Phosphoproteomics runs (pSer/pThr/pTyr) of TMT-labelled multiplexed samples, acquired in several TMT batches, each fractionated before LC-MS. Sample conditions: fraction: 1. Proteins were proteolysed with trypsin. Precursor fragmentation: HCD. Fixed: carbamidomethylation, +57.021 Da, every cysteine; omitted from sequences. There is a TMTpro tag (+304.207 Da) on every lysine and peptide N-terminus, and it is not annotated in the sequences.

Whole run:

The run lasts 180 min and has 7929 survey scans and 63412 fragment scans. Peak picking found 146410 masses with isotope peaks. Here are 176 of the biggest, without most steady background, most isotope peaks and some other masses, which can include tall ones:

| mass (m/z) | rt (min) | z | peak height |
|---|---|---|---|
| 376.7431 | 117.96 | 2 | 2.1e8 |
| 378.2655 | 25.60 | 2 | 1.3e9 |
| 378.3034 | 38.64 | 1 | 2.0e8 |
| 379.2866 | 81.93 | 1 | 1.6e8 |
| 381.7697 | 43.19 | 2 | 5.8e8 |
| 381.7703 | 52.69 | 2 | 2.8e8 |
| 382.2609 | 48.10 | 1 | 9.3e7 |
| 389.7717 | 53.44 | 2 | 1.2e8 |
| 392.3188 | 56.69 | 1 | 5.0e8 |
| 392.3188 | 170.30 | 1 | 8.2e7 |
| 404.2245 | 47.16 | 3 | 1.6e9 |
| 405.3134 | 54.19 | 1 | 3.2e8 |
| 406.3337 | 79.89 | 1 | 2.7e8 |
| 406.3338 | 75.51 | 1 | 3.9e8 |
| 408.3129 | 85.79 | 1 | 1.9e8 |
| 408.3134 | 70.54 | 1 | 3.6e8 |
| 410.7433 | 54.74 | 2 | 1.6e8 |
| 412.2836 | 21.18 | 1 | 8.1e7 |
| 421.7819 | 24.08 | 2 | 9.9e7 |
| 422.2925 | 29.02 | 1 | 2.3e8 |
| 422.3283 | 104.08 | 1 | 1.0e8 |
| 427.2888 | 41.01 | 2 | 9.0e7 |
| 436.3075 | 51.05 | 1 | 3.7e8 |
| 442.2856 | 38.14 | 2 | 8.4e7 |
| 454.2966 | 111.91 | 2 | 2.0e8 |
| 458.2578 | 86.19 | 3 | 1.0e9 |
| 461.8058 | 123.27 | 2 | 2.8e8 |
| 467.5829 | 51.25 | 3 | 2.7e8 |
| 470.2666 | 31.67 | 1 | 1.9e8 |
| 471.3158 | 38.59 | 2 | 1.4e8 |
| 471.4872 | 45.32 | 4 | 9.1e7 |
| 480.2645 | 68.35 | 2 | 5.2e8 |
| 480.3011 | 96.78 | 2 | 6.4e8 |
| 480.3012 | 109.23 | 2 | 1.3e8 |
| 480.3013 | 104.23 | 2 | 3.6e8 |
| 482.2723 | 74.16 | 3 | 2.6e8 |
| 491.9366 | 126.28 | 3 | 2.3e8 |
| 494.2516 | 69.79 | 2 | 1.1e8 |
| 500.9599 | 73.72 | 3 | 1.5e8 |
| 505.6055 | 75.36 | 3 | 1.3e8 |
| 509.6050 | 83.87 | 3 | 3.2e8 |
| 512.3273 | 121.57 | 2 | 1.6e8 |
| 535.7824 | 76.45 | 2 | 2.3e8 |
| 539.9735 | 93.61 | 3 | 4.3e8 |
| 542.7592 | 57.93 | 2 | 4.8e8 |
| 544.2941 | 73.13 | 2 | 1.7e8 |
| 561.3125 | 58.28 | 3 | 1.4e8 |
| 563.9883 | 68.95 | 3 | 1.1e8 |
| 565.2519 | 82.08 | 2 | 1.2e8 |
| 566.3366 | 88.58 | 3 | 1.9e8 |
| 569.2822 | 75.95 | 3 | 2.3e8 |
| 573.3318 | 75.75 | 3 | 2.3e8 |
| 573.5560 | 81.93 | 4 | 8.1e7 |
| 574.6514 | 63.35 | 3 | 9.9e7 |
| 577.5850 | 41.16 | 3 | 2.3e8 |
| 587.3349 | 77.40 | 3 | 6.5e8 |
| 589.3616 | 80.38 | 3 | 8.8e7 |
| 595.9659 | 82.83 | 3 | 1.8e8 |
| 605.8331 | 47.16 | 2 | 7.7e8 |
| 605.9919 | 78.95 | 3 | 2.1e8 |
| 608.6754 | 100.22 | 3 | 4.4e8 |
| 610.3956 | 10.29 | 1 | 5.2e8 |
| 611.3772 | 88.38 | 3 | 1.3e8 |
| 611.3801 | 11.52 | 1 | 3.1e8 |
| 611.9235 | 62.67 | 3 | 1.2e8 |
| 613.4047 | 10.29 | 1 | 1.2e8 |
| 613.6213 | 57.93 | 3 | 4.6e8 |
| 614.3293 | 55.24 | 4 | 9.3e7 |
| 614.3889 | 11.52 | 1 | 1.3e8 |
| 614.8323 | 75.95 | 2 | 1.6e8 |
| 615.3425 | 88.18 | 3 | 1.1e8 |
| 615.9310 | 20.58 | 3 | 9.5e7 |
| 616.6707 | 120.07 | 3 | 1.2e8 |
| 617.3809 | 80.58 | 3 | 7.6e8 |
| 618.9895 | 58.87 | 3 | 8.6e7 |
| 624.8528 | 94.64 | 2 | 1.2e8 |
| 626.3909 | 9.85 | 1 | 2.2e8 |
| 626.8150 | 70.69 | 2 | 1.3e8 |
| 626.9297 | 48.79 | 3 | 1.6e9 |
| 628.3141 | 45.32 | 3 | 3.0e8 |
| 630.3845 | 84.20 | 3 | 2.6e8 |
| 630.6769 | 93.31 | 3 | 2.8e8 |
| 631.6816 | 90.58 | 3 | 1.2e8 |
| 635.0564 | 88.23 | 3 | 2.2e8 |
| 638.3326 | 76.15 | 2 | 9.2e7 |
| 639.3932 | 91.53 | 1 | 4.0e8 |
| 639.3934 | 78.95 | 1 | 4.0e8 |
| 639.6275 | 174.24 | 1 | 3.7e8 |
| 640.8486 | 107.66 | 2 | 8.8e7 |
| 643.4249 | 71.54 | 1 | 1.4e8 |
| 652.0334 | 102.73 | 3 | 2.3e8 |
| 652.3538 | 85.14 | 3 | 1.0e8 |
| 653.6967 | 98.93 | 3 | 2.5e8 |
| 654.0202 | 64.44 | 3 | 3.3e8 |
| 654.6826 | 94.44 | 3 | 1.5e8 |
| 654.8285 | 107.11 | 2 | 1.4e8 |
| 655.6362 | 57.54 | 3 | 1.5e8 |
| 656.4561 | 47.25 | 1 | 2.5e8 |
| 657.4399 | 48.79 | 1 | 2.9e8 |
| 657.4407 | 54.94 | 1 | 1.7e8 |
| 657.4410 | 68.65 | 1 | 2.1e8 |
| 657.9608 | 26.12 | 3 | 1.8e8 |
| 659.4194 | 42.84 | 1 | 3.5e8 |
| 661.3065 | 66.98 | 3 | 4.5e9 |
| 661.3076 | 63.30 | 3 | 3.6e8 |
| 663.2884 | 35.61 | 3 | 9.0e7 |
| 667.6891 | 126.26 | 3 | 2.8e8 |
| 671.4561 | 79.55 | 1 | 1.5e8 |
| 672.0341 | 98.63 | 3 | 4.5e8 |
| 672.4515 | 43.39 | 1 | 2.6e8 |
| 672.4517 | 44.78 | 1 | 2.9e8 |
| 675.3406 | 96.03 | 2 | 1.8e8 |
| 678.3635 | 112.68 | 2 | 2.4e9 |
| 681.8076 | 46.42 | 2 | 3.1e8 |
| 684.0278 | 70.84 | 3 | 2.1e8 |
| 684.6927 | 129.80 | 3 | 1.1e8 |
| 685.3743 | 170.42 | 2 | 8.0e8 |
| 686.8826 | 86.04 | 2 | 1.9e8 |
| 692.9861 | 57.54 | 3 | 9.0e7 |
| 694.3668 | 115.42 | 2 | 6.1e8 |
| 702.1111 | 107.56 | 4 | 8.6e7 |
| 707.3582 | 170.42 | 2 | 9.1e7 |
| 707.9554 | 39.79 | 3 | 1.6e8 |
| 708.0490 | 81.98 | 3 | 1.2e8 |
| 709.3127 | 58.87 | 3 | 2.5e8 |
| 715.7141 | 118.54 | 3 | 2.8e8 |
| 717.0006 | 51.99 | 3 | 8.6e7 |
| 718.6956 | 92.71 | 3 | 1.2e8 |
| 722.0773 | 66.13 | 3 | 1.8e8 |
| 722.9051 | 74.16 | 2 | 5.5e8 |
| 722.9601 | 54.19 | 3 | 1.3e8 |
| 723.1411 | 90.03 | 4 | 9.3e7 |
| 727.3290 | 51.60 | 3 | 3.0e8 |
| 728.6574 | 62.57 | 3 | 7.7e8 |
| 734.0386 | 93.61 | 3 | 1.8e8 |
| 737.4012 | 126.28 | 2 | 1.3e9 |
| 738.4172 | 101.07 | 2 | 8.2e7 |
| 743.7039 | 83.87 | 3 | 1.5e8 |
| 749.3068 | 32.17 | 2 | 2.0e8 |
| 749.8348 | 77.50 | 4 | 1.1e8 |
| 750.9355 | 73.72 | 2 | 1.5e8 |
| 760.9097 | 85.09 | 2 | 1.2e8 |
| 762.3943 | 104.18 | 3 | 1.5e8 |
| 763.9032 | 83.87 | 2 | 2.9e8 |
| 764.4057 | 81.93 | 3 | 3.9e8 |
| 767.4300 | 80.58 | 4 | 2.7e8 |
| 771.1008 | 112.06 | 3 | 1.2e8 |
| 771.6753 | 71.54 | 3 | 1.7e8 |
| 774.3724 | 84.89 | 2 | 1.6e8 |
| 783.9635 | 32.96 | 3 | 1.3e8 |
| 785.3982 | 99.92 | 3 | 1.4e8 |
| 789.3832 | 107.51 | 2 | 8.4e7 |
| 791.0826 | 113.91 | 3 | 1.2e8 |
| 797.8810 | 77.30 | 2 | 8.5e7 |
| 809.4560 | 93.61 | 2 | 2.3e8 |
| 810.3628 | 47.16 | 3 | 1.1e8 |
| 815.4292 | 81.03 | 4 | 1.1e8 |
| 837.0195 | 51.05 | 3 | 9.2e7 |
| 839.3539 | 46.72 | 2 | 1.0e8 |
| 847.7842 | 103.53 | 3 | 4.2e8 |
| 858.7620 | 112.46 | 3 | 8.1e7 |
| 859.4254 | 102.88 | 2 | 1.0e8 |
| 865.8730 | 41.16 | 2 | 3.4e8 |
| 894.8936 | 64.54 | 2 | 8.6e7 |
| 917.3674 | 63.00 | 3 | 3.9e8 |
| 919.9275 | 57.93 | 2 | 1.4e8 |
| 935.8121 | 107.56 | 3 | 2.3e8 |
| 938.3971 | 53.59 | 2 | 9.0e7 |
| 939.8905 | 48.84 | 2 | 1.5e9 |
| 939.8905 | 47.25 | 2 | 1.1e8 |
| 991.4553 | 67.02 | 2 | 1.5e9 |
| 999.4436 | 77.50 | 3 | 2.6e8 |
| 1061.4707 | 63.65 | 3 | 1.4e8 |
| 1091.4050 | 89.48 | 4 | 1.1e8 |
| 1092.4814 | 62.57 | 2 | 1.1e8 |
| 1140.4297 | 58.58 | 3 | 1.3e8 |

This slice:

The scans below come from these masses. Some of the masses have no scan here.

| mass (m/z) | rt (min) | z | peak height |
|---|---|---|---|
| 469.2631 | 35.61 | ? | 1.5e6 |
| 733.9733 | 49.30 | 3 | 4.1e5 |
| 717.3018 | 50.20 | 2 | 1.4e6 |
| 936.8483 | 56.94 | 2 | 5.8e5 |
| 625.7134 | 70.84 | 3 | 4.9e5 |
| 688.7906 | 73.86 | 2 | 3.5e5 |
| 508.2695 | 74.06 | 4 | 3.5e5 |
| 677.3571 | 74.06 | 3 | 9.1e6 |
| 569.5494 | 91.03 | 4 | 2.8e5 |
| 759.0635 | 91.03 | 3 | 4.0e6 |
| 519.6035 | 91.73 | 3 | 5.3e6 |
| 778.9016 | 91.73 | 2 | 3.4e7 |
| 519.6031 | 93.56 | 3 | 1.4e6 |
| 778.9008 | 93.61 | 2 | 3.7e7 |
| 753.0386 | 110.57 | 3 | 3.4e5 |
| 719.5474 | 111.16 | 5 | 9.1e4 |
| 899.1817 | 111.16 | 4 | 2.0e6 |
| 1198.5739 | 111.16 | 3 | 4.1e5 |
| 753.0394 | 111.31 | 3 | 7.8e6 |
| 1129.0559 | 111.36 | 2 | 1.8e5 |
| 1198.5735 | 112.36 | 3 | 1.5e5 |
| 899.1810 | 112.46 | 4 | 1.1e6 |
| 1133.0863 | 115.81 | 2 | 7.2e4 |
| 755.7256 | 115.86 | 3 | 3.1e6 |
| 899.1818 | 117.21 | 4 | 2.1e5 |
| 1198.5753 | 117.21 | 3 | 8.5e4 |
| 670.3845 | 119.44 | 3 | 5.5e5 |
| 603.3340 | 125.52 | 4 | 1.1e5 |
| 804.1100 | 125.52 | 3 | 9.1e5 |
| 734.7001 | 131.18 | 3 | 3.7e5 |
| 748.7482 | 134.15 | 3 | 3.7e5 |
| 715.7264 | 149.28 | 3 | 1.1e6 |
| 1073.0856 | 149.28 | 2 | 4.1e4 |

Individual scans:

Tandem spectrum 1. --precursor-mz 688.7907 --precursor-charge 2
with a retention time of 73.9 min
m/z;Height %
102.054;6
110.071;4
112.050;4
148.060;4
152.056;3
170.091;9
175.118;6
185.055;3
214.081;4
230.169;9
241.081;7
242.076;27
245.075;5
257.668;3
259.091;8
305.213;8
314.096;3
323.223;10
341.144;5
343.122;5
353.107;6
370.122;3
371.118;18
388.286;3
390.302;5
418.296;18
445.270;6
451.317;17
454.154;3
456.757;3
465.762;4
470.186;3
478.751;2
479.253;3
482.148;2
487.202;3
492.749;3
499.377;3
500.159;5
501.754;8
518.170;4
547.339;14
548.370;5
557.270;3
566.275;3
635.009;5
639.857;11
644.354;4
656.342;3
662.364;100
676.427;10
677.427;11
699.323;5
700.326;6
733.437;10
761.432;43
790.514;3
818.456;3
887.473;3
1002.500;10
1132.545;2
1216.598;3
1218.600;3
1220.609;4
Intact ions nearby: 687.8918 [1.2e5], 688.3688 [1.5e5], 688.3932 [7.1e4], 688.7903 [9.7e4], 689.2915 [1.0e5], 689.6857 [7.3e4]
Possible sequences: {"IEDVGS(+79.97)DEE": "very strong"}
Ions assigned:
m/z 102.054: imm(E)
m/z 148.060: y1
m/z 245.075: int. ED
m/z 259.091: y2-H2O
m/z 305.213: tag ion
m/z 390.302: a1
m/z 418.296: b1
m/z 518.170: y5-H3PO4
m/z 547.339: b2
m/z 644.354: b3-H2O
m/z 662.364: b3
m/z 733.437: a4
m/z 761.432: b4
m/z 818.456: b5
m/z 887.473: b6-H3PO4
m/z 1002.500: b7-H3PO4

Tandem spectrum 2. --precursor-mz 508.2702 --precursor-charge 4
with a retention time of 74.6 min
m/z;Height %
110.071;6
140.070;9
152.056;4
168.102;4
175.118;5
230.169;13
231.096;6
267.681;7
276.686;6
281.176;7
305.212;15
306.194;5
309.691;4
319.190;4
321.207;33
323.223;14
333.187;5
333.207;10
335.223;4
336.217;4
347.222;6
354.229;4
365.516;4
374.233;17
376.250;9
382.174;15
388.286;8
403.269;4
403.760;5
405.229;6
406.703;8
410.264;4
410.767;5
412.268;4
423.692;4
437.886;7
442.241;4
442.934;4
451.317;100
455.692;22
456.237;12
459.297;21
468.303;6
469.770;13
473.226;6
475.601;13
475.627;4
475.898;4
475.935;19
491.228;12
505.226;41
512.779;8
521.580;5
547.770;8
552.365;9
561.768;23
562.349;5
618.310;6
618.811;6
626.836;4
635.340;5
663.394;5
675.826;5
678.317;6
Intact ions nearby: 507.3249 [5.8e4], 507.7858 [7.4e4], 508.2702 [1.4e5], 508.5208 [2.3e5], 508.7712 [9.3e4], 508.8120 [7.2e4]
Possible sequences: {"S(+79.97)PGHM(+15.99)VILDQTK": "very strong"}
Ions assigned:
m/z 110.071: imm(H)
m/z 267.681: y2-H2O²⁺
m/z 276.686: y2²⁺
m/z 305.212: tag ion
m/z 333.187: b4-H3PO4²⁺
m/z 382.174: b4²⁺
m/z 406.703: b5-H3PO4²⁺
m/z 451.317: y1
m/z 455.692: b5²⁺
m/z 456.237: b6-H3PO4²⁺
m/z 505.226: b6²⁺
m/z 512.779: b7-H3PO4²⁺
m/z 552.365: y2
m/z 561.768: b7²⁺
m/z 618.310: b8²⁺
m/z 618.811: b8²⁺+i
m/z 626.836: b9-H3PO4²⁺
m/z 663.394: y3-NH3
m/z 675.826: b9²⁺

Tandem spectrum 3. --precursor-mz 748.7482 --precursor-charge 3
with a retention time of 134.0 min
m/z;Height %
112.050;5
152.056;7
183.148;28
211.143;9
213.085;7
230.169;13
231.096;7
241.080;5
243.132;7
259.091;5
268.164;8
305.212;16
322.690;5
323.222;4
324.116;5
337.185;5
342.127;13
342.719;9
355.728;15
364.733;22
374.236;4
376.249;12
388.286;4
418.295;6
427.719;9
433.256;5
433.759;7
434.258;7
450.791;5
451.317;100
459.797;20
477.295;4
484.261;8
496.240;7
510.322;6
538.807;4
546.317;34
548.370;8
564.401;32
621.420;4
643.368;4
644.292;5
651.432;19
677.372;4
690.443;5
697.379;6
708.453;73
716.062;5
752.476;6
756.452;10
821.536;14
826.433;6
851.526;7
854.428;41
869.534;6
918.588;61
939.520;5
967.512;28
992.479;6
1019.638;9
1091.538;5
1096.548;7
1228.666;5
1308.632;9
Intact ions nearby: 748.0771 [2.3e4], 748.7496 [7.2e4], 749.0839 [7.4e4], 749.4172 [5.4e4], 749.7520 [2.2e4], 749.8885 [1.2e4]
Possible sequences: {"ATS(+79.97)PLIEETPIGSIK": "very strong"}
Ions assigned:
m/z 183.148: int. PL-CO
m/z 211.143: int. PL
m/z 213.085: int. ET-H2O
m/z 231.096: int. ET
m/z 241.080: int. EE-H2O
m/z 243.132: int. IE
m/z 259.091: int. EE
m/z 268.164: int. PIG
m/z 305.212: tag ion
m/z 376.249: b1
m/z 450.791: y6-H2O²⁺
m/z 451.317: y1
m/z 459.797: y6²⁺
m/z 477.295: b2
m/z 510.322: y7²⁺
m/z 546.317: b3-H3PO4
m/z 564.401: y2
m/z 643.368: b4-H3PO4
m/z 644.292: b3
m/z 651.432: y3
m/z 690.443: y4-H2O
m/z 708.453: y4
m/z 756.452: b5-H3PO4
m/z 821.536: y5
m/z 826.433: a5
m/z 854.428: b5
m/z 869.534: b6-H3PO4
m/z 918.588: y6
m/z 939.520: a6
m/z 967.512: b6
m/z 1019.638: y7
m/z 1096.548: b7
m/z 1228.666: b9-H3PO4
m/z 1308.632: b9-H2O

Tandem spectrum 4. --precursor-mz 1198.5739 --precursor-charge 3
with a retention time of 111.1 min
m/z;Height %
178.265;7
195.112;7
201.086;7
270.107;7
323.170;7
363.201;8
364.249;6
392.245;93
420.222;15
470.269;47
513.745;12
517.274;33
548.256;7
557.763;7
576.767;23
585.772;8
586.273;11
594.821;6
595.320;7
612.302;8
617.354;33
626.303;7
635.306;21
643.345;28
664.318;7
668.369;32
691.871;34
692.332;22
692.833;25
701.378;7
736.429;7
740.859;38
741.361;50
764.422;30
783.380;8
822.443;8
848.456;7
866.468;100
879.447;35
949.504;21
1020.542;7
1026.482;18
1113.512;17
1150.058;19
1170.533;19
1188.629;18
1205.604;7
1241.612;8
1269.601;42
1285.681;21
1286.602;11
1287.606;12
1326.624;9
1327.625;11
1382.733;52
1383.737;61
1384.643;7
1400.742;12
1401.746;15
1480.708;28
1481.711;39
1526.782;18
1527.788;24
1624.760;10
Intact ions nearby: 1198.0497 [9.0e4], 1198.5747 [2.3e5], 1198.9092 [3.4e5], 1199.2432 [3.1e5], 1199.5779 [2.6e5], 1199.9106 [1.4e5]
Possible sequences: {"SPGAFDM(+15.99)SGVGGSLAESVGSPPPAAT(+79.97)PTPTPPTR": "strong"}
Ions assigned:
m/z 195.112: int. PP
m/z 201.086: int. AE
m/z 363.201: int. PPPA
m/z 364.249: a1
m/z 392.245: b1
m/z 470.269: y4
m/z 586.273: y11-H2O²⁺
m/z 594.821: y12-H3PO4²⁺
m/z 595.320: y12-H3PO4²⁺+i
m/z 617.354: b4
m/z 643.345: y13-H3PO4²⁺
m/z 668.369: y6
m/z 691.871: y14-H3PO4²⁺
m/z 692.332: y13²⁺
m/z 692.833: y13²⁺+i
m/z 736.429: a5
m/z 740.859: y14²⁺
m/z 741.361: y14²⁺+i
m/z 764.422: b5
m/z 848.456: y8-H2O
m/z 866.468: y8
m/z 879.447: b6
m/z 949.504: y9-H3PO4
m/z 1020.542: y10-H3PO4
m/z 1026.482: b7
m/z 1113.512: b8
m/z 1170.533: b9
m/z 1188.629: y12-H3PO4
m/z 1205.604: b10-CH4SO
m/z 1241.612: a10
m/z 1269.601: b10
m/z 1285.681: y13-H3PO4
m/z 1286.602: y12
m/z 1287.606: y12+i
m/z 1326.624: b11
m/z 1327.625: b11+i
m/z 1382.733: y14-H3PO4
m/z 1383.737: y14-H3PO4+i
m/z 1480.708: y14
m/z 1481.711: y14+i
m/z 1526.782: y16-H3PO4
m/z 1527.788: y16-H3PO4+i
m/z 1624.760: y16

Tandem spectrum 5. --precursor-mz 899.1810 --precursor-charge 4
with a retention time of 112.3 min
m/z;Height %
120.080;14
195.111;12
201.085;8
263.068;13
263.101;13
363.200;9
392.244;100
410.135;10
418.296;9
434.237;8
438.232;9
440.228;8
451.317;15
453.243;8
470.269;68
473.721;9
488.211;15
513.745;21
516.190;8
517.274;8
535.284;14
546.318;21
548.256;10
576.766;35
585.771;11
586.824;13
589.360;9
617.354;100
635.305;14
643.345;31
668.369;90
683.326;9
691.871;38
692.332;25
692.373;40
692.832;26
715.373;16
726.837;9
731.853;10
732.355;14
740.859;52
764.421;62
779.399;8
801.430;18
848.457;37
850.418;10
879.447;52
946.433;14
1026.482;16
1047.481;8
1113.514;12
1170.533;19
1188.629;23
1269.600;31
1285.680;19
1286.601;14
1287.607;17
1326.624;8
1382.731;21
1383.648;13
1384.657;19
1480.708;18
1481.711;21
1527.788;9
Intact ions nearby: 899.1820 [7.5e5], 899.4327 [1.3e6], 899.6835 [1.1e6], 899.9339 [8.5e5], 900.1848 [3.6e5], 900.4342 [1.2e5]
The same neutral mass as scan 4, in a different charge state. A modification may sit on another residue here, which would move the fragments between the two sites. Recurring here: scan 4's b10, b11, y4, y6, y12, y13²⁺, y14 and y14²⁺.
Possible sequences: {"SPGAFDM(+15.99)SGVGGSLAESVGSPPPAATPT(+79.97)PTPPTR": "very strong"}
Ions assigned:
m/z 120.080: imm(F)
m/z 195.111: int. PP
m/z 201.085: int. AE
m/z 263.068: int. DM(+15.99)
m/z 263.101: int. FD
m/z 363.200: int. PPPA
m/z 392.244: b1
m/z 410.135: int. FDM(+15.99)
m/z 434.237: int. PPPAA
m/z 438.232: int. PPAAT
m/z 453.243: y4-NH3
m/z 470.269: y4
m/z 473.721: y8²⁺
m/z 488.211: int. PGAFD
m/z 535.284: int. PPPAAT
m/z 546.318: b3
m/z 589.360: a4
m/z 617.354: b4
m/z 643.345: y13-H3PO4²⁺
m/z 668.369: y6
m/z 683.326: y13-H2O²⁺
m/z 691.871: y14-H3PO4²⁺
m/z 692.332: y13²⁺
m/z 692.373: y14-H3PO4²⁺+i
m/z 692.832: y13²⁺+i
m/z 731.853: y14-H2O²⁺
m/z 732.355: y14-H2O²⁺+i
m/z 740.859: y14²⁺
m/z 764.421: b5
m/z 848.457: y8-H3PO4
m/z 879.447: b6
m/z 946.433: y8
m/z 1026.482: b7
m/z 1047.481: y9
m/z 1113.514: b8
m/z 1170.533: b9
m/z 1188.629: y12-H3PO4
m/z 1269.600: b10
m/z 1285.680: y13-H3PO4
m/z 1286.601: y12
m/z 1287.607: y12+i
m/z 1326.624: b11
m/z 1382.731: y14-H3PO4
m/z 1383.648: b12
m/z 1384.657: b12+i
m/z 1480.708: y14
m/z 1481.711: y14+i

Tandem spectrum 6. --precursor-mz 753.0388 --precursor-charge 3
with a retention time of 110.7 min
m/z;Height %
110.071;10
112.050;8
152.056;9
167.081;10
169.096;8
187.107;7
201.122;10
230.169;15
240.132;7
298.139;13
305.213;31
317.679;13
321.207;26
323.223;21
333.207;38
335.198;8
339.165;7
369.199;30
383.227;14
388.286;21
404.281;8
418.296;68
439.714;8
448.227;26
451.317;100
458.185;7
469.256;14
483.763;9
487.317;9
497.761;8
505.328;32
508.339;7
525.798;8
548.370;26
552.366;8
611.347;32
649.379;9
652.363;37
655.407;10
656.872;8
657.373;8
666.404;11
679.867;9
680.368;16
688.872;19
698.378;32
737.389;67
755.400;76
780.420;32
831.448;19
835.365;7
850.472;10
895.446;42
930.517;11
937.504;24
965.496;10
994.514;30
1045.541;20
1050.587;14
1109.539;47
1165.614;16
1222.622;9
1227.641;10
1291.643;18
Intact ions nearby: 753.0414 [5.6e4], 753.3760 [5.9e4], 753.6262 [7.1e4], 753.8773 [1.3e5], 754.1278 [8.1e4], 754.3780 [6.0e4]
Possible sequences: {"ISM(+15.99)QDVDLSLGS(+79.97)CK": "moderate", "ISM(+15.99)QDVDLS(+79.97)LGSCK": "very weak"}
The fragments leave the site open.
Ions assigned under the best match:
m/z 201.122: int. LS
m/z 305.213: tag ion
m/z 369.199: y4-H3PO4²⁺
m/z 418.296: b1
m/z 451.317: y1
m/z 458.185: int. QDVD
m/z 469.256: y6-H3PO4²⁺
m/z 487.317: b2-H2O
m/z 505.328: b2
m/z 525.798: y7-H3PO4²⁺
m/z 611.347: y2
m/z 652.363: b3
m/z 680.368: y3-H3PO4
m/z 737.389: y4-H3PO4
m/z 780.420: b4
m/z 831.448: b5-CH4SO
m/z 835.365: y4
m/z 850.472: y5-H3PO4
m/z 895.446: b5
m/z 930.517: b6-CH4SO
m/z 937.504: y6-H3PO4
m/z 994.514: b6
m/z 1045.541: b7-CH4SO
m/z 1050.587: y7-H3PO4
m/z 1109.539: b7
m/z 1165.614: y8-H3PO4
m/z 1222.622: b8
m/z 1291.643: b9-H2O

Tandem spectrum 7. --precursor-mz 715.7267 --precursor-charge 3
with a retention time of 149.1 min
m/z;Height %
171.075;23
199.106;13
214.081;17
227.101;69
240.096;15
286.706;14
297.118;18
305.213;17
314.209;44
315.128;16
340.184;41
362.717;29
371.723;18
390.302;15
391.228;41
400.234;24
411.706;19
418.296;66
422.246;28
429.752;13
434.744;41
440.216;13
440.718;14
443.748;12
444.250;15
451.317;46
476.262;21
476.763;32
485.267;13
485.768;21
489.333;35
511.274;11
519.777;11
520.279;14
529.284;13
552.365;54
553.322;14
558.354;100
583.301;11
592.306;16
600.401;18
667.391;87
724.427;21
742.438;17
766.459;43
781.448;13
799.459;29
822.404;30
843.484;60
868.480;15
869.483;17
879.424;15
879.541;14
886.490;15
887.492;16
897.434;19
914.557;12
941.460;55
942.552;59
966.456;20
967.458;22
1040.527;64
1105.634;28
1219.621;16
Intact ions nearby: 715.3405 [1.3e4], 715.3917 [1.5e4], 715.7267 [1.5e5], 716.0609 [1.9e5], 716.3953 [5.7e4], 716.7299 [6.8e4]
Possible sequences: {"LS(+79.97)LQDVPELVDTK": "strong"}
Ions assigned:
m/z 305.213: tag ion
m/z 340.184: int. PEL
m/z 390.302: a1
m/z 418.296: b1
m/z 451.317: y1
m/z 552.365: y2
m/z 553.322: y7²⁺
m/z 600.401: b3-H3PO4
m/z 667.391: y3
m/z 766.459: y4
m/z 843.484: b5-H3PO4
m/z 879.541: y5
m/z 941.460: b5
m/z 942.552: b6-H3PO4
m/z 1040.527: b6
m/z 1105.634: y7

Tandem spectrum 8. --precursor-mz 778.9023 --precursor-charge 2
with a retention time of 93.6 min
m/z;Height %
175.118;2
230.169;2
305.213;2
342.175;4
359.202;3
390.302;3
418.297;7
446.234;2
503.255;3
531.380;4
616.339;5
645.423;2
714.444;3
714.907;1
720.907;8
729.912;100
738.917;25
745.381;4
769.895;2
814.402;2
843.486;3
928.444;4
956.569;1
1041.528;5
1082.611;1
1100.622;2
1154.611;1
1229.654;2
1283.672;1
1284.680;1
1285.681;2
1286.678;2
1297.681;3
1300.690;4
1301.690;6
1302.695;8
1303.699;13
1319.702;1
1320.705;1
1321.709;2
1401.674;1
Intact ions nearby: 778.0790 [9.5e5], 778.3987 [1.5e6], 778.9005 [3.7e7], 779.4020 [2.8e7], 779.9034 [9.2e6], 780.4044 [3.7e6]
Possible sequences: {"LINS(+79.97)ELGSPSR": "very strong"}
Ions assigned:
m/z 175.118: y1
m/z 305.213: tag ion
m/z 342.175: y3-NH3
m/z 359.202: y3
m/z 390.302: a1
m/z 418.297: b1
m/z 446.234: y4
m/z 503.255: y5
m/z 531.380: b2
m/z 616.339: y6
m/z 645.423: b3
m/z 714.444: b4-H3PO4
m/z 729.912: precursor-H3PO4²⁺
m/z 745.381: y7
m/z 769.895: precursor-H2O²⁺
m/z 814.402: y8-H3PO4
m/z 843.486: b5-H3PO4
m/z 928.444: y9-H3PO4
m/z 956.569: b6-H3PO4
m/z 1041.528: y10-H3PO4
m/z 1100.622: b8-H3PO4

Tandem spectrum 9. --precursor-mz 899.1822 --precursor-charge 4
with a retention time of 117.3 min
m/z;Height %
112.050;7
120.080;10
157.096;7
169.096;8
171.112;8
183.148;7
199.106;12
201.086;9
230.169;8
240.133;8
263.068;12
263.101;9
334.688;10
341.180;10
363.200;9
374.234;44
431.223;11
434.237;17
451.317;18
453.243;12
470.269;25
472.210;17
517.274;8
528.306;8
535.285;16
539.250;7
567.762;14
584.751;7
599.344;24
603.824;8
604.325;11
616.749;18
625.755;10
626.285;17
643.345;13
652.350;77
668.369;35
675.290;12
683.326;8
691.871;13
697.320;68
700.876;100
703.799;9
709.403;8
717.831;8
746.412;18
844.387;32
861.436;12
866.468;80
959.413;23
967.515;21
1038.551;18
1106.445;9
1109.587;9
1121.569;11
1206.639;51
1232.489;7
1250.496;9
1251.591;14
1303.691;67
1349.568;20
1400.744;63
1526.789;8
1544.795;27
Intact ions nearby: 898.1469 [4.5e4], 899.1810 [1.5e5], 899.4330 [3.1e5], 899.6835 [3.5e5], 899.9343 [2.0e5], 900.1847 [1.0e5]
The same neutral mass as scan 4, at another charge, but 6 min later. A modification may sit on another residue here, which would move the fragments between the two sites. Recurring here: scan 4's y4, y6 and y8.
Possible sequences: {"S(+79.97)PGAFDM(+15.99)SGVGGSLAESVGSPPPAATPTPTPPTR": "very strong"}
Ions assigned:
m/z 120.080: imm(F)
m/z 157.096: int. GV
m/z 169.096: int. PA
m/z 171.112: int. TP-CO
m/z 199.106: int. TP
m/z 201.086: int. AE
m/z 240.133: int. PAA
m/z 263.068: int. DM(+15.99)
m/z 263.101: int. FD
m/z 334.688: y6²⁺
m/z 341.180: int. VGSP
m/z 363.200: int. PPPA
m/z 434.237: int. PPPAA
m/z 453.243: y4-NH3
m/z 470.269: y4
m/z 472.210: b1
m/z 528.306: b3-H3PO4
m/z 535.285: int. PPPAAT
m/z 599.344: b4-H3PO4
m/z 603.824: y12²⁺
m/z 604.325: y12²⁺+i
m/z 626.285: b3
m/z 643.345: y13-H2O²⁺
m/z 652.350: y13²⁺
m/z 668.369: y6
m/z 691.871: y14-H2O²⁺
m/z 697.320: b4
m/z 700.876: y14²⁺
m/z 746.412: b5-H3PO4
m/z 844.387: b5
m/z 861.436: b6-H3PO4
m/z 866.468: y8
m/z 959.413: b6
m/z 967.515: y9
m/z 1038.551: y10
m/z 1106.445: b7
m/z 1109.587: y11
m/z 1206.639: y12
m/z 1232.489: b9-H2O
m/z 1250.496: b9
m/z 1251.591: b10-H3PO4
m/z 1303.691: y13
m/z 1349.568: b10
m/z 1400.744: y14
m/z 1526.789: y16-H2O
m/z 1544.795: y16

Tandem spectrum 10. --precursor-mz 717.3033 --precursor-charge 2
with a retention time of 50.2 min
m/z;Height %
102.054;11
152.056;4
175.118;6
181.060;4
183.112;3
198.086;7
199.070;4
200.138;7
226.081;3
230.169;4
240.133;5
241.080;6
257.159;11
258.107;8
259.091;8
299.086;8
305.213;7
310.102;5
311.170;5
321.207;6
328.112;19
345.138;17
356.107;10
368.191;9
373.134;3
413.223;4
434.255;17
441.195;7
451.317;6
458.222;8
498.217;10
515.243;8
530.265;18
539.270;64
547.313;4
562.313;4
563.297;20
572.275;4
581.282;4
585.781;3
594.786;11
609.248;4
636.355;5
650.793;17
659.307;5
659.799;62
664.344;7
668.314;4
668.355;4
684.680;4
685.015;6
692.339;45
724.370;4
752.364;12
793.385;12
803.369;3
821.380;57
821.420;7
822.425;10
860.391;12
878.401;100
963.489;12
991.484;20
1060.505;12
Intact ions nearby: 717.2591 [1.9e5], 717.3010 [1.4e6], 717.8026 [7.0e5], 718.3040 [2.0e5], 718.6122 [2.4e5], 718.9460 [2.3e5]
Possible sequences: {"EEEEGIS(+79.97)QE": "very strong"}
Ions assigned:
m/z 102.054: imm(E)
m/z 258.107: y2-H2O
m/z 259.091: y2-NH3
m/z 305.213: tag ion
m/z 345.138: y3-H3PO4
m/z 434.255: b1
m/z 458.222: y4-H3PO4
m/z 515.243: y5-H3PO4
m/z 563.297: b2
m/z 664.344: a3
m/z 668.314: precursor-H3PO4²⁺
m/z 692.339: b3
m/z 793.385: a4
m/z 803.369: b4-H2O
m/z 821.380: b4
m/z 860.391: b5-H2O
m/z 878.401: b5
m/z 963.489: a6
m/z 991.484: b6
m/z 1060.505: b7-H3PO4

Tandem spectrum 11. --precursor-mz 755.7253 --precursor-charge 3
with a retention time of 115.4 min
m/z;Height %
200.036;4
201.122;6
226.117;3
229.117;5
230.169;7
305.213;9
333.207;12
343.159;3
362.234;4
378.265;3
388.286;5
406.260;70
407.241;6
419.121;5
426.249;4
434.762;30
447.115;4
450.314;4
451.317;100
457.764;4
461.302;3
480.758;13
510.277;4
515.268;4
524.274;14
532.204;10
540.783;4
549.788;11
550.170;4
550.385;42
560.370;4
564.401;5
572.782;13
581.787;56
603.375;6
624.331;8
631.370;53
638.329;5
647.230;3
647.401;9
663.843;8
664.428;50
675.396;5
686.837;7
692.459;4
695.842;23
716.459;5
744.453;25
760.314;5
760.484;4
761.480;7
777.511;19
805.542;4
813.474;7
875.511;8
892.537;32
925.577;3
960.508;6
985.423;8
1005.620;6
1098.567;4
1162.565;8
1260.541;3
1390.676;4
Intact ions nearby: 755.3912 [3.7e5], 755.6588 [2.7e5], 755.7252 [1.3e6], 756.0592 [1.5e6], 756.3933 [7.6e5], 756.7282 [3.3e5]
Possible sequences: {"TPQIS(+79.97)M(+15.99)SDIDLNVK": "very strong"}
Ions assigned:
m/z 201.122: int. DI-CO
m/z 226.117: int. PQ
m/z 229.117: int. DI
m/z 305.213: tag ion
m/z 343.159: int. DLN
m/z 378.265: a1
m/z 406.260: b1
m/z 451.317: y1
m/z 550.385: y2
m/z 603.375: a3
m/z 631.370: b3
m/z 647.401: y3-NH3
m/z 664.428: y3
m/z 716.459: a4
m/z 744.453: b4
m/z 760.484: y4-NH3
m/z 777.511: y4
m/z 813.474: b5-H3PO4
m/z 875.511: y5-NH3
m/z 892.537: y5
m/z 960.508: b6-H3PO4
m/z 1005.620: y6
m/z 1162.565: b8-H3PO4
m/z 1260.541: b8
m/z 1390.676: b10-H3PO4

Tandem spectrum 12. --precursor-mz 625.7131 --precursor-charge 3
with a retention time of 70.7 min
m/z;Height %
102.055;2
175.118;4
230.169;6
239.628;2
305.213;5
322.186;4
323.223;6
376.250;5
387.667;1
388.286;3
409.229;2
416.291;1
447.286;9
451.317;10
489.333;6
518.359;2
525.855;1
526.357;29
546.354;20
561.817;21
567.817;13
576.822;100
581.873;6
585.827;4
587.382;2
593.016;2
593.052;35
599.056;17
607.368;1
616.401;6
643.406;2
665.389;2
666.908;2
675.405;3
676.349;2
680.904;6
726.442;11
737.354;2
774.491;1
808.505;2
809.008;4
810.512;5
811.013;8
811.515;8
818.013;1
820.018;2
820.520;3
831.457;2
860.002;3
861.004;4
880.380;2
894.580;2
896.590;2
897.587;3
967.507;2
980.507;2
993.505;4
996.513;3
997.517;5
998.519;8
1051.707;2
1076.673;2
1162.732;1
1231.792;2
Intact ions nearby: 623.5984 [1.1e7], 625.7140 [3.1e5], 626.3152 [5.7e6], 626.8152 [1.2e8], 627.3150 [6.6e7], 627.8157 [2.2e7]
Possible sequences: {"AAVPT(+79.97)PAKK": "very strong"}
Ions assigned:
m/z 305.213: tag ion
m/z 376.250: b1
m/z 447.286: b2
m/z 451.317: y1
m/z 518.359: a3
m/z 526.357: y4²⁺
m/z 546.354: b3
m/z 593.052: precursor-H3PO4³⁺
m/z 616.401: y6-H3PO4²⁺
m/z 643.406: b4
m/z 665.389: y6²⁺
m/z 726.442: b5-H3PO4
m/z 1051.707: y4
m/z 1231.792: y6-H3PO4

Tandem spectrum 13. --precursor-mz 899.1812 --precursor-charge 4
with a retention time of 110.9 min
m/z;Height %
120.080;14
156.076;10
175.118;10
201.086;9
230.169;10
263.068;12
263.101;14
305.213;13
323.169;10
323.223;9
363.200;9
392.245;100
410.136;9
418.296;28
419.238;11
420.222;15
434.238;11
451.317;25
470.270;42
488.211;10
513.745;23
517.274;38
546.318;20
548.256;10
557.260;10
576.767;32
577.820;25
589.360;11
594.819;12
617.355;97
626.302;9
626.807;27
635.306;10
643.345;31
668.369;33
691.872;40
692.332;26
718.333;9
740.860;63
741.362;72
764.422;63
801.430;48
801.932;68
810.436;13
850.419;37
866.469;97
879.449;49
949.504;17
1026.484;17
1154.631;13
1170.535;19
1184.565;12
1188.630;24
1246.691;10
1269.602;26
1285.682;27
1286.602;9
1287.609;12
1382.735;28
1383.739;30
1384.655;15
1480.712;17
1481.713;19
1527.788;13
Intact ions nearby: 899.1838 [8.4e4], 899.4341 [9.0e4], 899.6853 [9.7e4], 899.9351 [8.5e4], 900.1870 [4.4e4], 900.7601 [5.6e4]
The same precursor as scan 5. A modification may sit on another residue here, which would move the fragments between the two sites. The peaks in common include that scan's b9, b10, y4, y6, y12, y13²⁺, y14 and y14²⁺.
Possible sequences: {"SPGAFDM(+15.99)SGVGGSLAESVGSPPPAAT(+79.97)PTPTPPTR": "strong"}
Ions assigned:
m/z 120.080: imm(F)
m/z 175.118: y1
m/z 201.086: int. AE
m/z 263.068: int. DM(+15.99)
m/z 263.101: int. FD
m/z 305.213: tag ion
m/z 363.200: int. PPPA
m/z 392.245: b1
m/z 410.136: int. FDM(+15.99)
m/z 434.238: int. PPPAA
m/z 470.270: y4
m/z 488.211: int. PGAFD
m/z 546.318: b3
m/z 589.360: a4
m/z 594.819: y12-H3PO4²⁺
m/z 617.355: b4
m/z 643.345: y13-H3PO4²⁺
m/z 668.369: y6
m/z 691.872: y14-H3PO4²⁺
m/z 692.332: y13²⁺
m/z 740.860: y14²⁺
m/z 741.362: y14²⁺+i
m/z 764.422: b5
m/z 866.469: y8
m/z 879.449: b6
m/z 949.504: y9-H3PO4
m/z 1026.484: b7
m/z 1170.535: b9
m/z 1188.630: y12-H3PO4
m/z 1269.602: b10
m/z 1285.682: y13-H3PO4
m/z 1286.602: y12
m/z 1287.609: y12+i
m/z 1382.735: y14-H3PO4
m/z 1383.739: y14-H3PO4+i
m/z 1480.712: y14
m/z 1481.713: y14+i

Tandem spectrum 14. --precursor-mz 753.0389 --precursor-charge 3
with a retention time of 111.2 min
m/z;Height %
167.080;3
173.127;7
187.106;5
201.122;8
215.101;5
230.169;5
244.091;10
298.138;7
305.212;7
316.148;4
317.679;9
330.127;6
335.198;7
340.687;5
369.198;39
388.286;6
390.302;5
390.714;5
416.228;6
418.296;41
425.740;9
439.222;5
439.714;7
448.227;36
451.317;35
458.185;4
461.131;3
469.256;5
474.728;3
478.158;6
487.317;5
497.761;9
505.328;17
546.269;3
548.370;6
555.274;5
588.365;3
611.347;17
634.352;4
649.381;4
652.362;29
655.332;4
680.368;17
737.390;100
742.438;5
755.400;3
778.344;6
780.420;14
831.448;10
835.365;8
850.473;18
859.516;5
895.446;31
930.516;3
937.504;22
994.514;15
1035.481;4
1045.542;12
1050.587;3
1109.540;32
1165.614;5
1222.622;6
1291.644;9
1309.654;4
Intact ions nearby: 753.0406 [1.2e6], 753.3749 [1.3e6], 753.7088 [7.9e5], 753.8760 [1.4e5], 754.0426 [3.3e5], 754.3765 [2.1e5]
Possible sequences: {"ISM(+15.99)QDVDLSLGS(+79.97)CK": "very strong"}
Ions assigned:
m/z 173.127: int. LS-CO
m/z 187.106: int. DV-CO
m/z 201.122: int. LS
m/z 215.101: int. DV
m/z 244.091: int. QD
m/z 298.138: int. DLS-H2O
m/z 305.212: tag ion
m/z 316.148: int. DLS
m/z 330.127: int. DVD
m/z 340.687: y3-H3PO4²⁺
m/z 369.198: y4-H3PO4²⁺
m/z 390.302: a1
m/z 418.296: b1
m/z 425.740: y5-H3PO4²⁺
m/z 451.317: y1
m/z 458.185: int. QDVD
m/z 469.256: y6-H3PO4²⁺
m/z 474.728: y5²⁺
m/z 478.158: int. SM(+15.99)QD
m/z 487.317: b2-H2O
m/z 505.328: b2
m/z 588.365: b3-CH4SO
m/z 611.347: y2
m/z 634.352: b3-H2O
m/z 652.362: b3
m/z 680.368: y3-H3PO4
m/z 737.390: y4-H3PO4
m/z 778.344: y3
m/z 780.420: b4
m/z 831.448: b5-CH4SO
m/z 835.365: y4
m/z 850.473: y5-H3PO4
m/z 895.446: b5
m/z 930.516: b6-CH4SO
m/z 937.504: y6-H3PO4
m/z 994.514: b6
m/z 1035.481: y6
m/z 1045.542: b7-CH4SO
m/z 1050.587: y7-H3PO4
m/z 1109.540: b7
m/z 1165.614: y8-H3PO4
m/z 1222.622: b8
m/z 1291.644: b9-H2O
m/z 1309.654: b9

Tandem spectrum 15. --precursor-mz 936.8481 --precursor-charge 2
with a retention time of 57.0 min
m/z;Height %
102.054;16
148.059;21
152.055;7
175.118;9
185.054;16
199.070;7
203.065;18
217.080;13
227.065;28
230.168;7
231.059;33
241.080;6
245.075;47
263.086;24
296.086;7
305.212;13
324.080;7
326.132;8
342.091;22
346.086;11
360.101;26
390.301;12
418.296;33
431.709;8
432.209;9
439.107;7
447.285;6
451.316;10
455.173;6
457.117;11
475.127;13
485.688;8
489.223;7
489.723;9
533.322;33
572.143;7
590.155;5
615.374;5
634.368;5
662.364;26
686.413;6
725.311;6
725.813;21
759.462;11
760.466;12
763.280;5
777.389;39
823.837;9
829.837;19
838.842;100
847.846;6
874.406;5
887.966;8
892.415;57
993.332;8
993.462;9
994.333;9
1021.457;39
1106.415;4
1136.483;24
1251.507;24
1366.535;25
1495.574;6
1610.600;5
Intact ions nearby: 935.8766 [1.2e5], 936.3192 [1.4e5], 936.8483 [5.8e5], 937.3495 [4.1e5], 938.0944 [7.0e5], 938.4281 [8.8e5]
Possible sequences: {"LDEDDEDDDEDDE": "very strong"}
Ions assigned:
m/z 102.054: imm(E)
m/z 148.059: y1
m/z 203.065: int. DD-CO
m/z 231.059: int. DD
m/z 245.075: y2-H2O
m/z 263.086: y2
m/z 305.212: tag ion
m/z 346.086: int. DDD
m/z 360.101: y3-H2O
m/z 390.301: a1
m/z 418.296: b1
m/z 475.127: int. DEDD
m/z 533.322: b2
m/z 634.368: a3
m/z 662.364: b3
m/z 777.389: b4
m/z 874.406: b5-H2O
m/z 892.415: b5
m/z 993.462: a6
m/z 1021.457: b6
m/z 1136.483: b7
m/z 1251.507: b8
m/z 1366.535: b9
m/z 1495.574: b10
m/z 1610.600: b11

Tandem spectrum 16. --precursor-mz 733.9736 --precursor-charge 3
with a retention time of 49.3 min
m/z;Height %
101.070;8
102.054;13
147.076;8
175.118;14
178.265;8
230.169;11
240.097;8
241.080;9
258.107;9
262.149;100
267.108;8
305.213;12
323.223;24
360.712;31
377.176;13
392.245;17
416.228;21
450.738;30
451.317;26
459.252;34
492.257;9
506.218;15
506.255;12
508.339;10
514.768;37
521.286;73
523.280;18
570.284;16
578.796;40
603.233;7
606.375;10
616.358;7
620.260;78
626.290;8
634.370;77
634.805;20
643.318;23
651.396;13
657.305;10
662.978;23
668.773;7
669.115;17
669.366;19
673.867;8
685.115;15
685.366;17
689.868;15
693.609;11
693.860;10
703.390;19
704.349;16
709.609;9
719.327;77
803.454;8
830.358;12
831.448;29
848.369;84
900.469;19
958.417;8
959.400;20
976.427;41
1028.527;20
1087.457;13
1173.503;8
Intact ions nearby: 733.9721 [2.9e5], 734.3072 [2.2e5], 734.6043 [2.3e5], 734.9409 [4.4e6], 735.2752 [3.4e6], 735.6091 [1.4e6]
Possible sequences: {"SELS(+79.97)QS(+79.97)QQEVNEDSR": "very strong"}
Ions assigned:
m/z 101.070: imm(Q)
m/z 102.054: imm(E)
m/z 175.118: y1
m/z 240.097: int. QE-H2O
m/z 258.107: int. QE
m/z 262.149: y2
m/z 305.213: tag ion
m/z 377.176: y3
m/z 392.245: b1
m/z 506.218: y4
m/z 521.286: b2
m/z 603.233: y5-NH3
m/z 606.375: a3
m/z 616.358: b3-H2O
m/z 620.260: y5
m/z 634.370: b3
m/z 703.390: b4-H3PO4
m/z 719.327: y6
m/z 830.358: y7-H2O
m/z 831.448: b5-H3PO4
m/z 848.369: y7
m/z 958.417: y8-H2O
m/z 959.400: y8-NH3
m/z 976.427: y8
m/z 1087.457: y9-NH3
m/z 1173.503: y10-H3PO4

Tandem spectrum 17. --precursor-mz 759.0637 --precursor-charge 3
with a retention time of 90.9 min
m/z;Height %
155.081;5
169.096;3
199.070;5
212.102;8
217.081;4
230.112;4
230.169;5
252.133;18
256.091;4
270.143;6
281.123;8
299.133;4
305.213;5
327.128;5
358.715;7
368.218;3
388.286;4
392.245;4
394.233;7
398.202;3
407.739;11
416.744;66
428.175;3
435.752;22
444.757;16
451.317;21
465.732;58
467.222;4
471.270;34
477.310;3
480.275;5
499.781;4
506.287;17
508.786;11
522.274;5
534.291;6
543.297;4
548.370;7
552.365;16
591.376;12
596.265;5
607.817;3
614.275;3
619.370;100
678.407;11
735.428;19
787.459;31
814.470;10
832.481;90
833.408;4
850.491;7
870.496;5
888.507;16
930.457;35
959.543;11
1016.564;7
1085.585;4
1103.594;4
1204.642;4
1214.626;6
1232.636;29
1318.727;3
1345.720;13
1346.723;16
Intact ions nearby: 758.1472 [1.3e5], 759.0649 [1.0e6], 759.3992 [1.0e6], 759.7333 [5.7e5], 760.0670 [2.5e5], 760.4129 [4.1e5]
Possible sequences: {"SNLPATAGSEIPGGS(+79.97)TK": "strong"}
Ions assigned:
m/z 155.081: int. PG
m/z 169.096: int. PA
m/z 199.070: int. SE-H2O
m/z 212.102: int. PGG
m/z 217.081: int. SE
m/z 230.112: int. TAG
m/z 252.133: int. PAT-H2O
m/z 270.143: int. PAT
m/z 305.213: tag ion
m/z 368.218: y5-H3PO4²⁺
m/z 392.245: b1
m/z 398.202: int. PATAG
m/z 416.744: y6-H3PO4²⁺
m/z 451.317: y1
m/z 465.732: y6²⁺
m/z 506.287: b2
m/z 522.274: y7²⁺
m/z 552.365: y2
m/z 591.376: a3
m/z 619.370: b3
m/z 678.407: y4-H3PO4
m/z 735.428: y5-H3PO4
m/z 787.459: b5
m/z 832.481: y6-H3PO4
m/z 833.408: y5
m/z 870.496: b6-H2O
m/z 888.507: b6
m/z 930.457: y6
m/z 959.543: b7
m/z 1016.564: b8
m/z 1085.585: b9-H2O
m/z 1103.594: b9
m/z 1204.642: a10
m/z 1214.626: b10-H2O
m/z 1232.636: b10
m/z 1345.720: b11
m/z 1346.723: b11+i

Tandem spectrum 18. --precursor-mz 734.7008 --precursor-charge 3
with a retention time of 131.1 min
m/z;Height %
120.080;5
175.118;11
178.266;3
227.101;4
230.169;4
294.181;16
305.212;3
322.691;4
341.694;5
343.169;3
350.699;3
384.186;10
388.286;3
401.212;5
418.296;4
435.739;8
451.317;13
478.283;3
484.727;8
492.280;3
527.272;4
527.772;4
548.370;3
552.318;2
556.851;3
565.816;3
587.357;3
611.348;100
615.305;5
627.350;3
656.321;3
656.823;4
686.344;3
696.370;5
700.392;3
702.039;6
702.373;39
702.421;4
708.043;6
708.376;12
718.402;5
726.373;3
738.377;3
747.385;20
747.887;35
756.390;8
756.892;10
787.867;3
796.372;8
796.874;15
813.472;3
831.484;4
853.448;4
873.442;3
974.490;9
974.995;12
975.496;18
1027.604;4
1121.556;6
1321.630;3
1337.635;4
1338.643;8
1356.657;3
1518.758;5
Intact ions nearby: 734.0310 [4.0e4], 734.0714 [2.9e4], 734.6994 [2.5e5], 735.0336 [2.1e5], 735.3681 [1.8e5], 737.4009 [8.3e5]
Possible sequences: {"RGS(+79.97)GPEIFTFDPLPER": "very strong"}
Ions assigned:
m/z 120.080: imm(F)
m/z 175.118: y1
m/z 227.101: int. PE
m/z 294.181: b3-H3PO4²⁺
m/z 305.212: tag ion
m/z 322.691: b4-H3PO4²⁺
m/z 343.169: b3²⁺
m/z 384.186: y3-NH3
m/z 401.212: y3
m/z 435.739: b6-H3PO4²⁺
m/z 484.727: b6²⁺
m/z 492.280: b7-H3PO4²⁺
m/z 565.816: b8-H3PO4²⁺
m/z 587.357: b3-H3PO4
m/z 611.348: y5
m/z 656.321: b9-H2O²⁺
m/z 656.823: b9-H2O²⁺+i
m/z 702.039: precursor-H3PO4³⁺
m/z 726.373: y6
m/z 747.385: b11-H3PO4²⁺
m/z 747.887: b11-H3PO4²⁺+i
m/z 787.867: b11-NH3²⁺
m/z 796.372: b11²⁺
m/z 796.874: b11²⁺+i
m/z 873.442: y7
m/z 974.490: y8
m/z 1121.556: y9

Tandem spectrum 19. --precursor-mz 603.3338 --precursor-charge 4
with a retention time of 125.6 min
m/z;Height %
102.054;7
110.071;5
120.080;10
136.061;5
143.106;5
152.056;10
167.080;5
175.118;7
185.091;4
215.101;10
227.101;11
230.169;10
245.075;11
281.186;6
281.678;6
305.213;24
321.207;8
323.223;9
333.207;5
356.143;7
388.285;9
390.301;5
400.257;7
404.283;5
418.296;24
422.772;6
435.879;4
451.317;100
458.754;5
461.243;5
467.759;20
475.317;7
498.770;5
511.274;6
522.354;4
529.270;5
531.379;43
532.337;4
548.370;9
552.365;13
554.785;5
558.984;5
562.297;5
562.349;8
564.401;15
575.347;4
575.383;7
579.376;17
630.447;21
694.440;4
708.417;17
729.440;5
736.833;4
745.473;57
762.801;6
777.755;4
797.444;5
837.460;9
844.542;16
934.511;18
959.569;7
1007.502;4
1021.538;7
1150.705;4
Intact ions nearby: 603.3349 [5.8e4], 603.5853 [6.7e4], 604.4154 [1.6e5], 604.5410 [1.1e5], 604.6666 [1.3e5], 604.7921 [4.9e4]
Possible sequences: {"LLVDVDESTLSPEEQK": "very strong"}
Ions assigned:
m/z 102.054: imm(E)
m/z 167.080: int. SP-H2O
m/z 185.091: int. SP
m/z 215.101: int. VD
m/z 227.101: int. PE
m/z 245.075: int. DE
m/z 281.678: y2-NH3²⁺
m/z 305.213: tag ion
m/z 356.143: int. PEE
m/z 390.301: a1
m/z 418.296: b1
m/z 451.317: y1
m/z 458.754: y5-H2O²⁺
m/z 467.759: y5²⁺
m/z 511.274: y6²⁺
m/z 531.379: b2
m/z 562.349: y2-NH3
m/z 579.376: y2
m/z 630.447: b3
m/z 708.417: y3
m/z 745.473: b4
m/z 837.460: y4
m/z 844.542: b5
m/z 934.511: y5
m/z 959.569: b6
m/z 1021.538: y6

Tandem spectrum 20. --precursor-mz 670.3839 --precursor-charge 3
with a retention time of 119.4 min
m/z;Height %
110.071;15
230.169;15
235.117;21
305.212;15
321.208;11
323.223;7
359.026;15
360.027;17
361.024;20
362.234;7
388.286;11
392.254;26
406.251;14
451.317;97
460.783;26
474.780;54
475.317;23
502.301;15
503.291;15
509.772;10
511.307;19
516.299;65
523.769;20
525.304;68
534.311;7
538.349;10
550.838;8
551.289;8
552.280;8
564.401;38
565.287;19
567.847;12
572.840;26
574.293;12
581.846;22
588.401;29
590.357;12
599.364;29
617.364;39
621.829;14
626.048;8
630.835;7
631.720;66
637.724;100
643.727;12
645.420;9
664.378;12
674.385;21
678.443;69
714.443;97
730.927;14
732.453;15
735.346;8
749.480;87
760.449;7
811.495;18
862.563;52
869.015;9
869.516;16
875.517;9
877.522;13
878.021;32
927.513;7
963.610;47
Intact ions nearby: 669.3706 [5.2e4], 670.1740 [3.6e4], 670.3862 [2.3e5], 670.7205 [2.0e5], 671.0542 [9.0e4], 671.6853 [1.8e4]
Possible sequences: {"GLLGS(+79.97)PHTLANLK": "very strong"}
Ions assigned:
m/z 110.071: imm(H)
m/z 235.117: int. PH
m/z 305.212: tag ion
m/z 362.234: b1
m/z 451.317: y1
m/z 474.780: b7-H3PO4²⁺
m/z 475.317: b2
m/z 523.769: b7²⁺
m/z 525.304: b8-H3PO4²⁺
m/z 550.838: y7²⁺
m/z 564.401: y2
m/z 565.287: b8-H2O²⁺
m/z 574.293: b8²⁺
m/z 581.846: b9-H3PO4²⁺
m/z 588.401: b3
m/z 590.357: y8-H2O²⁺
m/z 599.364: y8²⁺
m/z 617.364: b10-H3PO4²⁺
m/z 621.829: b9-H2O²⁺
m/z 630.835: b9²⁺
m/z 637.724: precursor-H3PO4³⁺
m/z 645.420: b4
m/z 664.378: precursor-H2O³⁺
m/z 674.385: b11-H3PO4²⁺
m/z 678.443: y3
m/z 714.443: b5-H3PO4
m/z 730.927: b12-H3PO4²⁺
m/z 732.453: y4-NH3
m/z 749.480: y4
m/z 811.495: b6-H3PO4
m/z 862.563: y5
m/z 963.610: y6

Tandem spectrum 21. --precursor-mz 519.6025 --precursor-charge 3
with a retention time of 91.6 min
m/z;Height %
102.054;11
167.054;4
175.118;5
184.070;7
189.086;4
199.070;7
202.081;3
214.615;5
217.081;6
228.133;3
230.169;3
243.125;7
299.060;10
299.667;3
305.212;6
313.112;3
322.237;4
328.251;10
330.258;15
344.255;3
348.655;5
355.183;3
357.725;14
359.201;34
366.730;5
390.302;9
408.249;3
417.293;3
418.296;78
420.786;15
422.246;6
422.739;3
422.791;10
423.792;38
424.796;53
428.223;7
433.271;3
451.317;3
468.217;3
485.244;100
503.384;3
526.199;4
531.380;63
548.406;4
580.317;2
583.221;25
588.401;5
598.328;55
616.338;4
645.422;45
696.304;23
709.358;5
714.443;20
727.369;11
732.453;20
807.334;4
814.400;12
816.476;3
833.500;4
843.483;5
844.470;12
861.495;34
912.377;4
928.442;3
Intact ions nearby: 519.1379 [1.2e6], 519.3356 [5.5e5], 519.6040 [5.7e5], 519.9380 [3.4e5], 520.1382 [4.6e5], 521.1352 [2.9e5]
The same neutral mass as scan 8, at another charge, but 2 min earlier. A modification may sit on another residue here, which would move the fragments between the two sites. The peaks in common include that scan's b1, b2, b3, y1 and y3.
Possible sequences: {"LINSELGS(+79.97)PSR": "very strong"}
Ions assigned:
m/z 102.054: imm(E)
m/z 175.118: y1
m/z 184.070: int. NS-H2O
m/z 189.086: int. SE-CO
m/z 199.070: int. SE-H2O
m/z 202.081: int. NS
m/z 214.615: y4-H3PO4²⁺
m/z 217.081: int. SE
m/z 228.133: int. IN
m/z 243.125: y5-H3PO4²⁺
m/z 299.667: y6-H3PO4²⁺
m/z 305.212: tag ion
m/z 348.655: y6²⁺
m/z 359.201: y3
m/z 390.302: a1
m/z 418.296: b1
m/z 428.223: y4-H3PO4
m/z 485.244: y5-H3PO4
m/z 503.384: a2
m/z 526.199: y4
m/z 531.380: b2
m/z 583.221: y5
m/z 598.328: y6-H3PO4
m/z 645.422: b3
m/z 696.304: y6
m/z 714.443: b4-H2O
m/z 727.369: y7-H3PO4
m/z 732.453: b4
m/z 807.334: y7-H2O
m/z 814.400: y8-H3PO4
m/z 833.500: a5
m/z 843.483: b5-H2O
m/z 844.470: b5-NH3
m/z 861.495: b5
m/z 912.377: y8
m/z 928.442: y9-H3PO4

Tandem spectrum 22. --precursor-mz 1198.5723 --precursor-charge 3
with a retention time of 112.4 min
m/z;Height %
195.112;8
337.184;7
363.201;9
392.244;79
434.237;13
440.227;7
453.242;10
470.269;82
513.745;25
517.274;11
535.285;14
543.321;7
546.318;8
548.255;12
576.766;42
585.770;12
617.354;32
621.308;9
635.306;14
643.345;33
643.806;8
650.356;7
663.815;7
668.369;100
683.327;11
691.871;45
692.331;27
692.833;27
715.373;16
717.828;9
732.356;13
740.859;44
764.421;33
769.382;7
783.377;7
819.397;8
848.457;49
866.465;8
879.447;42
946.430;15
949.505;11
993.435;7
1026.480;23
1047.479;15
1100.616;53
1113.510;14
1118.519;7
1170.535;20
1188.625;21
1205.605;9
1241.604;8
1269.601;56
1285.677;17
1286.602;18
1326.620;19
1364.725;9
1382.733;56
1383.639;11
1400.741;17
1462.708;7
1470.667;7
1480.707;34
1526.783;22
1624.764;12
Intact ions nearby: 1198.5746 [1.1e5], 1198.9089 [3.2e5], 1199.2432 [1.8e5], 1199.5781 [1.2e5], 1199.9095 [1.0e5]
The same neutral mass as scan 5, in a different charge state and at about the same time. The peaks in common include scan 5's y4, y6, y8, y9, y12, y13²⁺, y14 and y14²⁺.
Possible sequences: {"SPGAFDM(+15.99)SGVGGSLAESVGSPPPAATPT(+79.97)PTPPTR": "strong", "SPGAFDM(+15.99)SGVGGSLAESVGSPPPAATPTPT(+79.97)PPTR": "very weak"}
The fragments leave the site open.
Ions assigned under the best match:
m/z 195.112: int. PP
m/z 337.184: int. PPAA
m/z 363.201: int. PPPA
m/z 392.244: b1
m/z 434.237: int. PPPAA
m/z 453.242: y4-NH3
m/z 470.269: y4
m/z 535.285: int. PPPAAT
m/z 546.318: b3
m/z 617.354: b4
m/z 643.345: y13-H3PO4²⁺
m/z 643.806: y12²⁺
m/z 650.356: y6-H2O
m/z 668.369: y6
m/z 683.327: y13-H2O²⁺
m/z 691.871: y14-H3PO4²⁺
m/z 692.331: y13²⁺
m/z 692.833: y13²⁺+i
m/z 740.859: y14²⁺
m/z 764.421: b5
m/z 848.457: y8-H3PO4
m/z 879.447: b6
m/z 946.430: y8
m/z 949.505: y9-H3PO4
m/z 1026.480: b7
m/z 1047.479: y9
m/z 1113.510: b8
m/z 1118.519: y10
m/z 1170.535: b9
m/z 1188.625: y12-H3PO4
m/z 1205.605: b10-CH4SO
m/z 1241.604: a10
m/z 1269.601: b10
m/z 1285.677: y13-H3PO4
m/z 1286.602: y12
m/z 1326.620: b11
m/z 1382.733: y14-H3PO4
m/z 1383.639: b12
m/z 1462.708: y14-H2O
m/z 1470.667: b13
m/z 1480.707: y14
m/z 1526.783: y16-H3PO4
m/z 1624.764: y16

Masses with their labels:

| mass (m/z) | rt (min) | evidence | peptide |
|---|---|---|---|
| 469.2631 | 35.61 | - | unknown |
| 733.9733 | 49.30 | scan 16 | SELS(+79.97)QS(+79.97)QQEVNEDSR |
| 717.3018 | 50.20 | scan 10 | EEEEGIS(+79.97)QE |
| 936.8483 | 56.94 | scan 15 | LDEDDEDDDEDDE |
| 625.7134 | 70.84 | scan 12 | AAVPT(+79.97)PAKK |
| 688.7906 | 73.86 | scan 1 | IEDVGS(+79.97)DEE |
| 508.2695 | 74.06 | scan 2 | S(+79.97)PGHM(+15.99)VILDQTK |
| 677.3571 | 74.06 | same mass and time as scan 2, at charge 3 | S(+79.97)PGHM(+15.99)VILDQTK |
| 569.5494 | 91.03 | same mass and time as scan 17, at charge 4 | SNLPATAGSEIPGGS(+79.97)TK |
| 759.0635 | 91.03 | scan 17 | SNLPATAGSEIPGGS(+79.97)TK |
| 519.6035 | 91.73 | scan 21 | LINSELGS(+79.97)PSR |
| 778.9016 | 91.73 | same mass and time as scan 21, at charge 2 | LINSELGS(+79.97)PSR |
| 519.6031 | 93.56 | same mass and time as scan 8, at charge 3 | LINS(+79.97)ELGSPSR |
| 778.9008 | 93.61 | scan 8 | LINS(+79.97)ELGSPSR |
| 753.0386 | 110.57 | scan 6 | ISM(+15.99)QDVDLSLGS(+79.97)CK (site uncertain) |
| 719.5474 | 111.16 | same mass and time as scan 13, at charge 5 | SPGAFDM(+15.99)SGVGGSLAESVGSPPPAAT(+79.97)PTPTPPTR |
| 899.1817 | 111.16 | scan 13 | SPGAFDM(+15.99)SGVGGSLAESVGSPPPAAT(+79.97)PTPTPPTR |
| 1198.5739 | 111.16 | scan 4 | SPGAFDM(+15.99)SGVGGSLAESVGSPPPAAT(+79.97)PTPTPPTR |
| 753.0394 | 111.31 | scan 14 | ISM(+15.99)QDVDLSLGS(+79.97)CK |
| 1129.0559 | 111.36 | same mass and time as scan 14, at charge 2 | ISM(+15.99)QDVDLSLGS(+79.97)CK |
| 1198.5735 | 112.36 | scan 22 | SPGAFDM(+15.99)SGVGGSLAESVGSPPPAATPT(+79.97)PTPPTR (site uncertain) |
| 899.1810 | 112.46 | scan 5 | SPGAFDM(+15.99)SGVGGSLAESVGSPPPAATPT(+79.97)PTPPTR |
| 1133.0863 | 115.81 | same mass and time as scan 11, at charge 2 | TPQIS(+79.97)M(+15.99)SDIDLNVK |
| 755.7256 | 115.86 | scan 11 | TPQIS(+79.97)M(+15.99)SDIDLNVK |
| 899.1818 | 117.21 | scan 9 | S(+79.97)PGAFDM(+15.99)SGVGGSLAESVGSPPPAATPTPTPPTR |
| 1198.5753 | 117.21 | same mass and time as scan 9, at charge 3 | S(+79.97)PGAFDM(+15.99)SGVGGSLAESVGSPPPAATPTPTPPTR |
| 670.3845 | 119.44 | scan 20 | GLLGS(+79.97)PHTLANLK |
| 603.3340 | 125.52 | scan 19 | LLVDVDESTLSPEEQK |
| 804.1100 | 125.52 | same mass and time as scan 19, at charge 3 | LLVDVDESTLSPEEQK |
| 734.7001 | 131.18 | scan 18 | RGS(+79.97)GPEIFTFDPLPER |
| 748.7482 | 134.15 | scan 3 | ATS(+79.97)PLIEETPIGSIK |
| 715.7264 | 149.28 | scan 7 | LS(+79.97)LQDVPELVDTK |
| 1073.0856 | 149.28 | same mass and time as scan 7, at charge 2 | LS(+79.97)LQDVPELVDTK |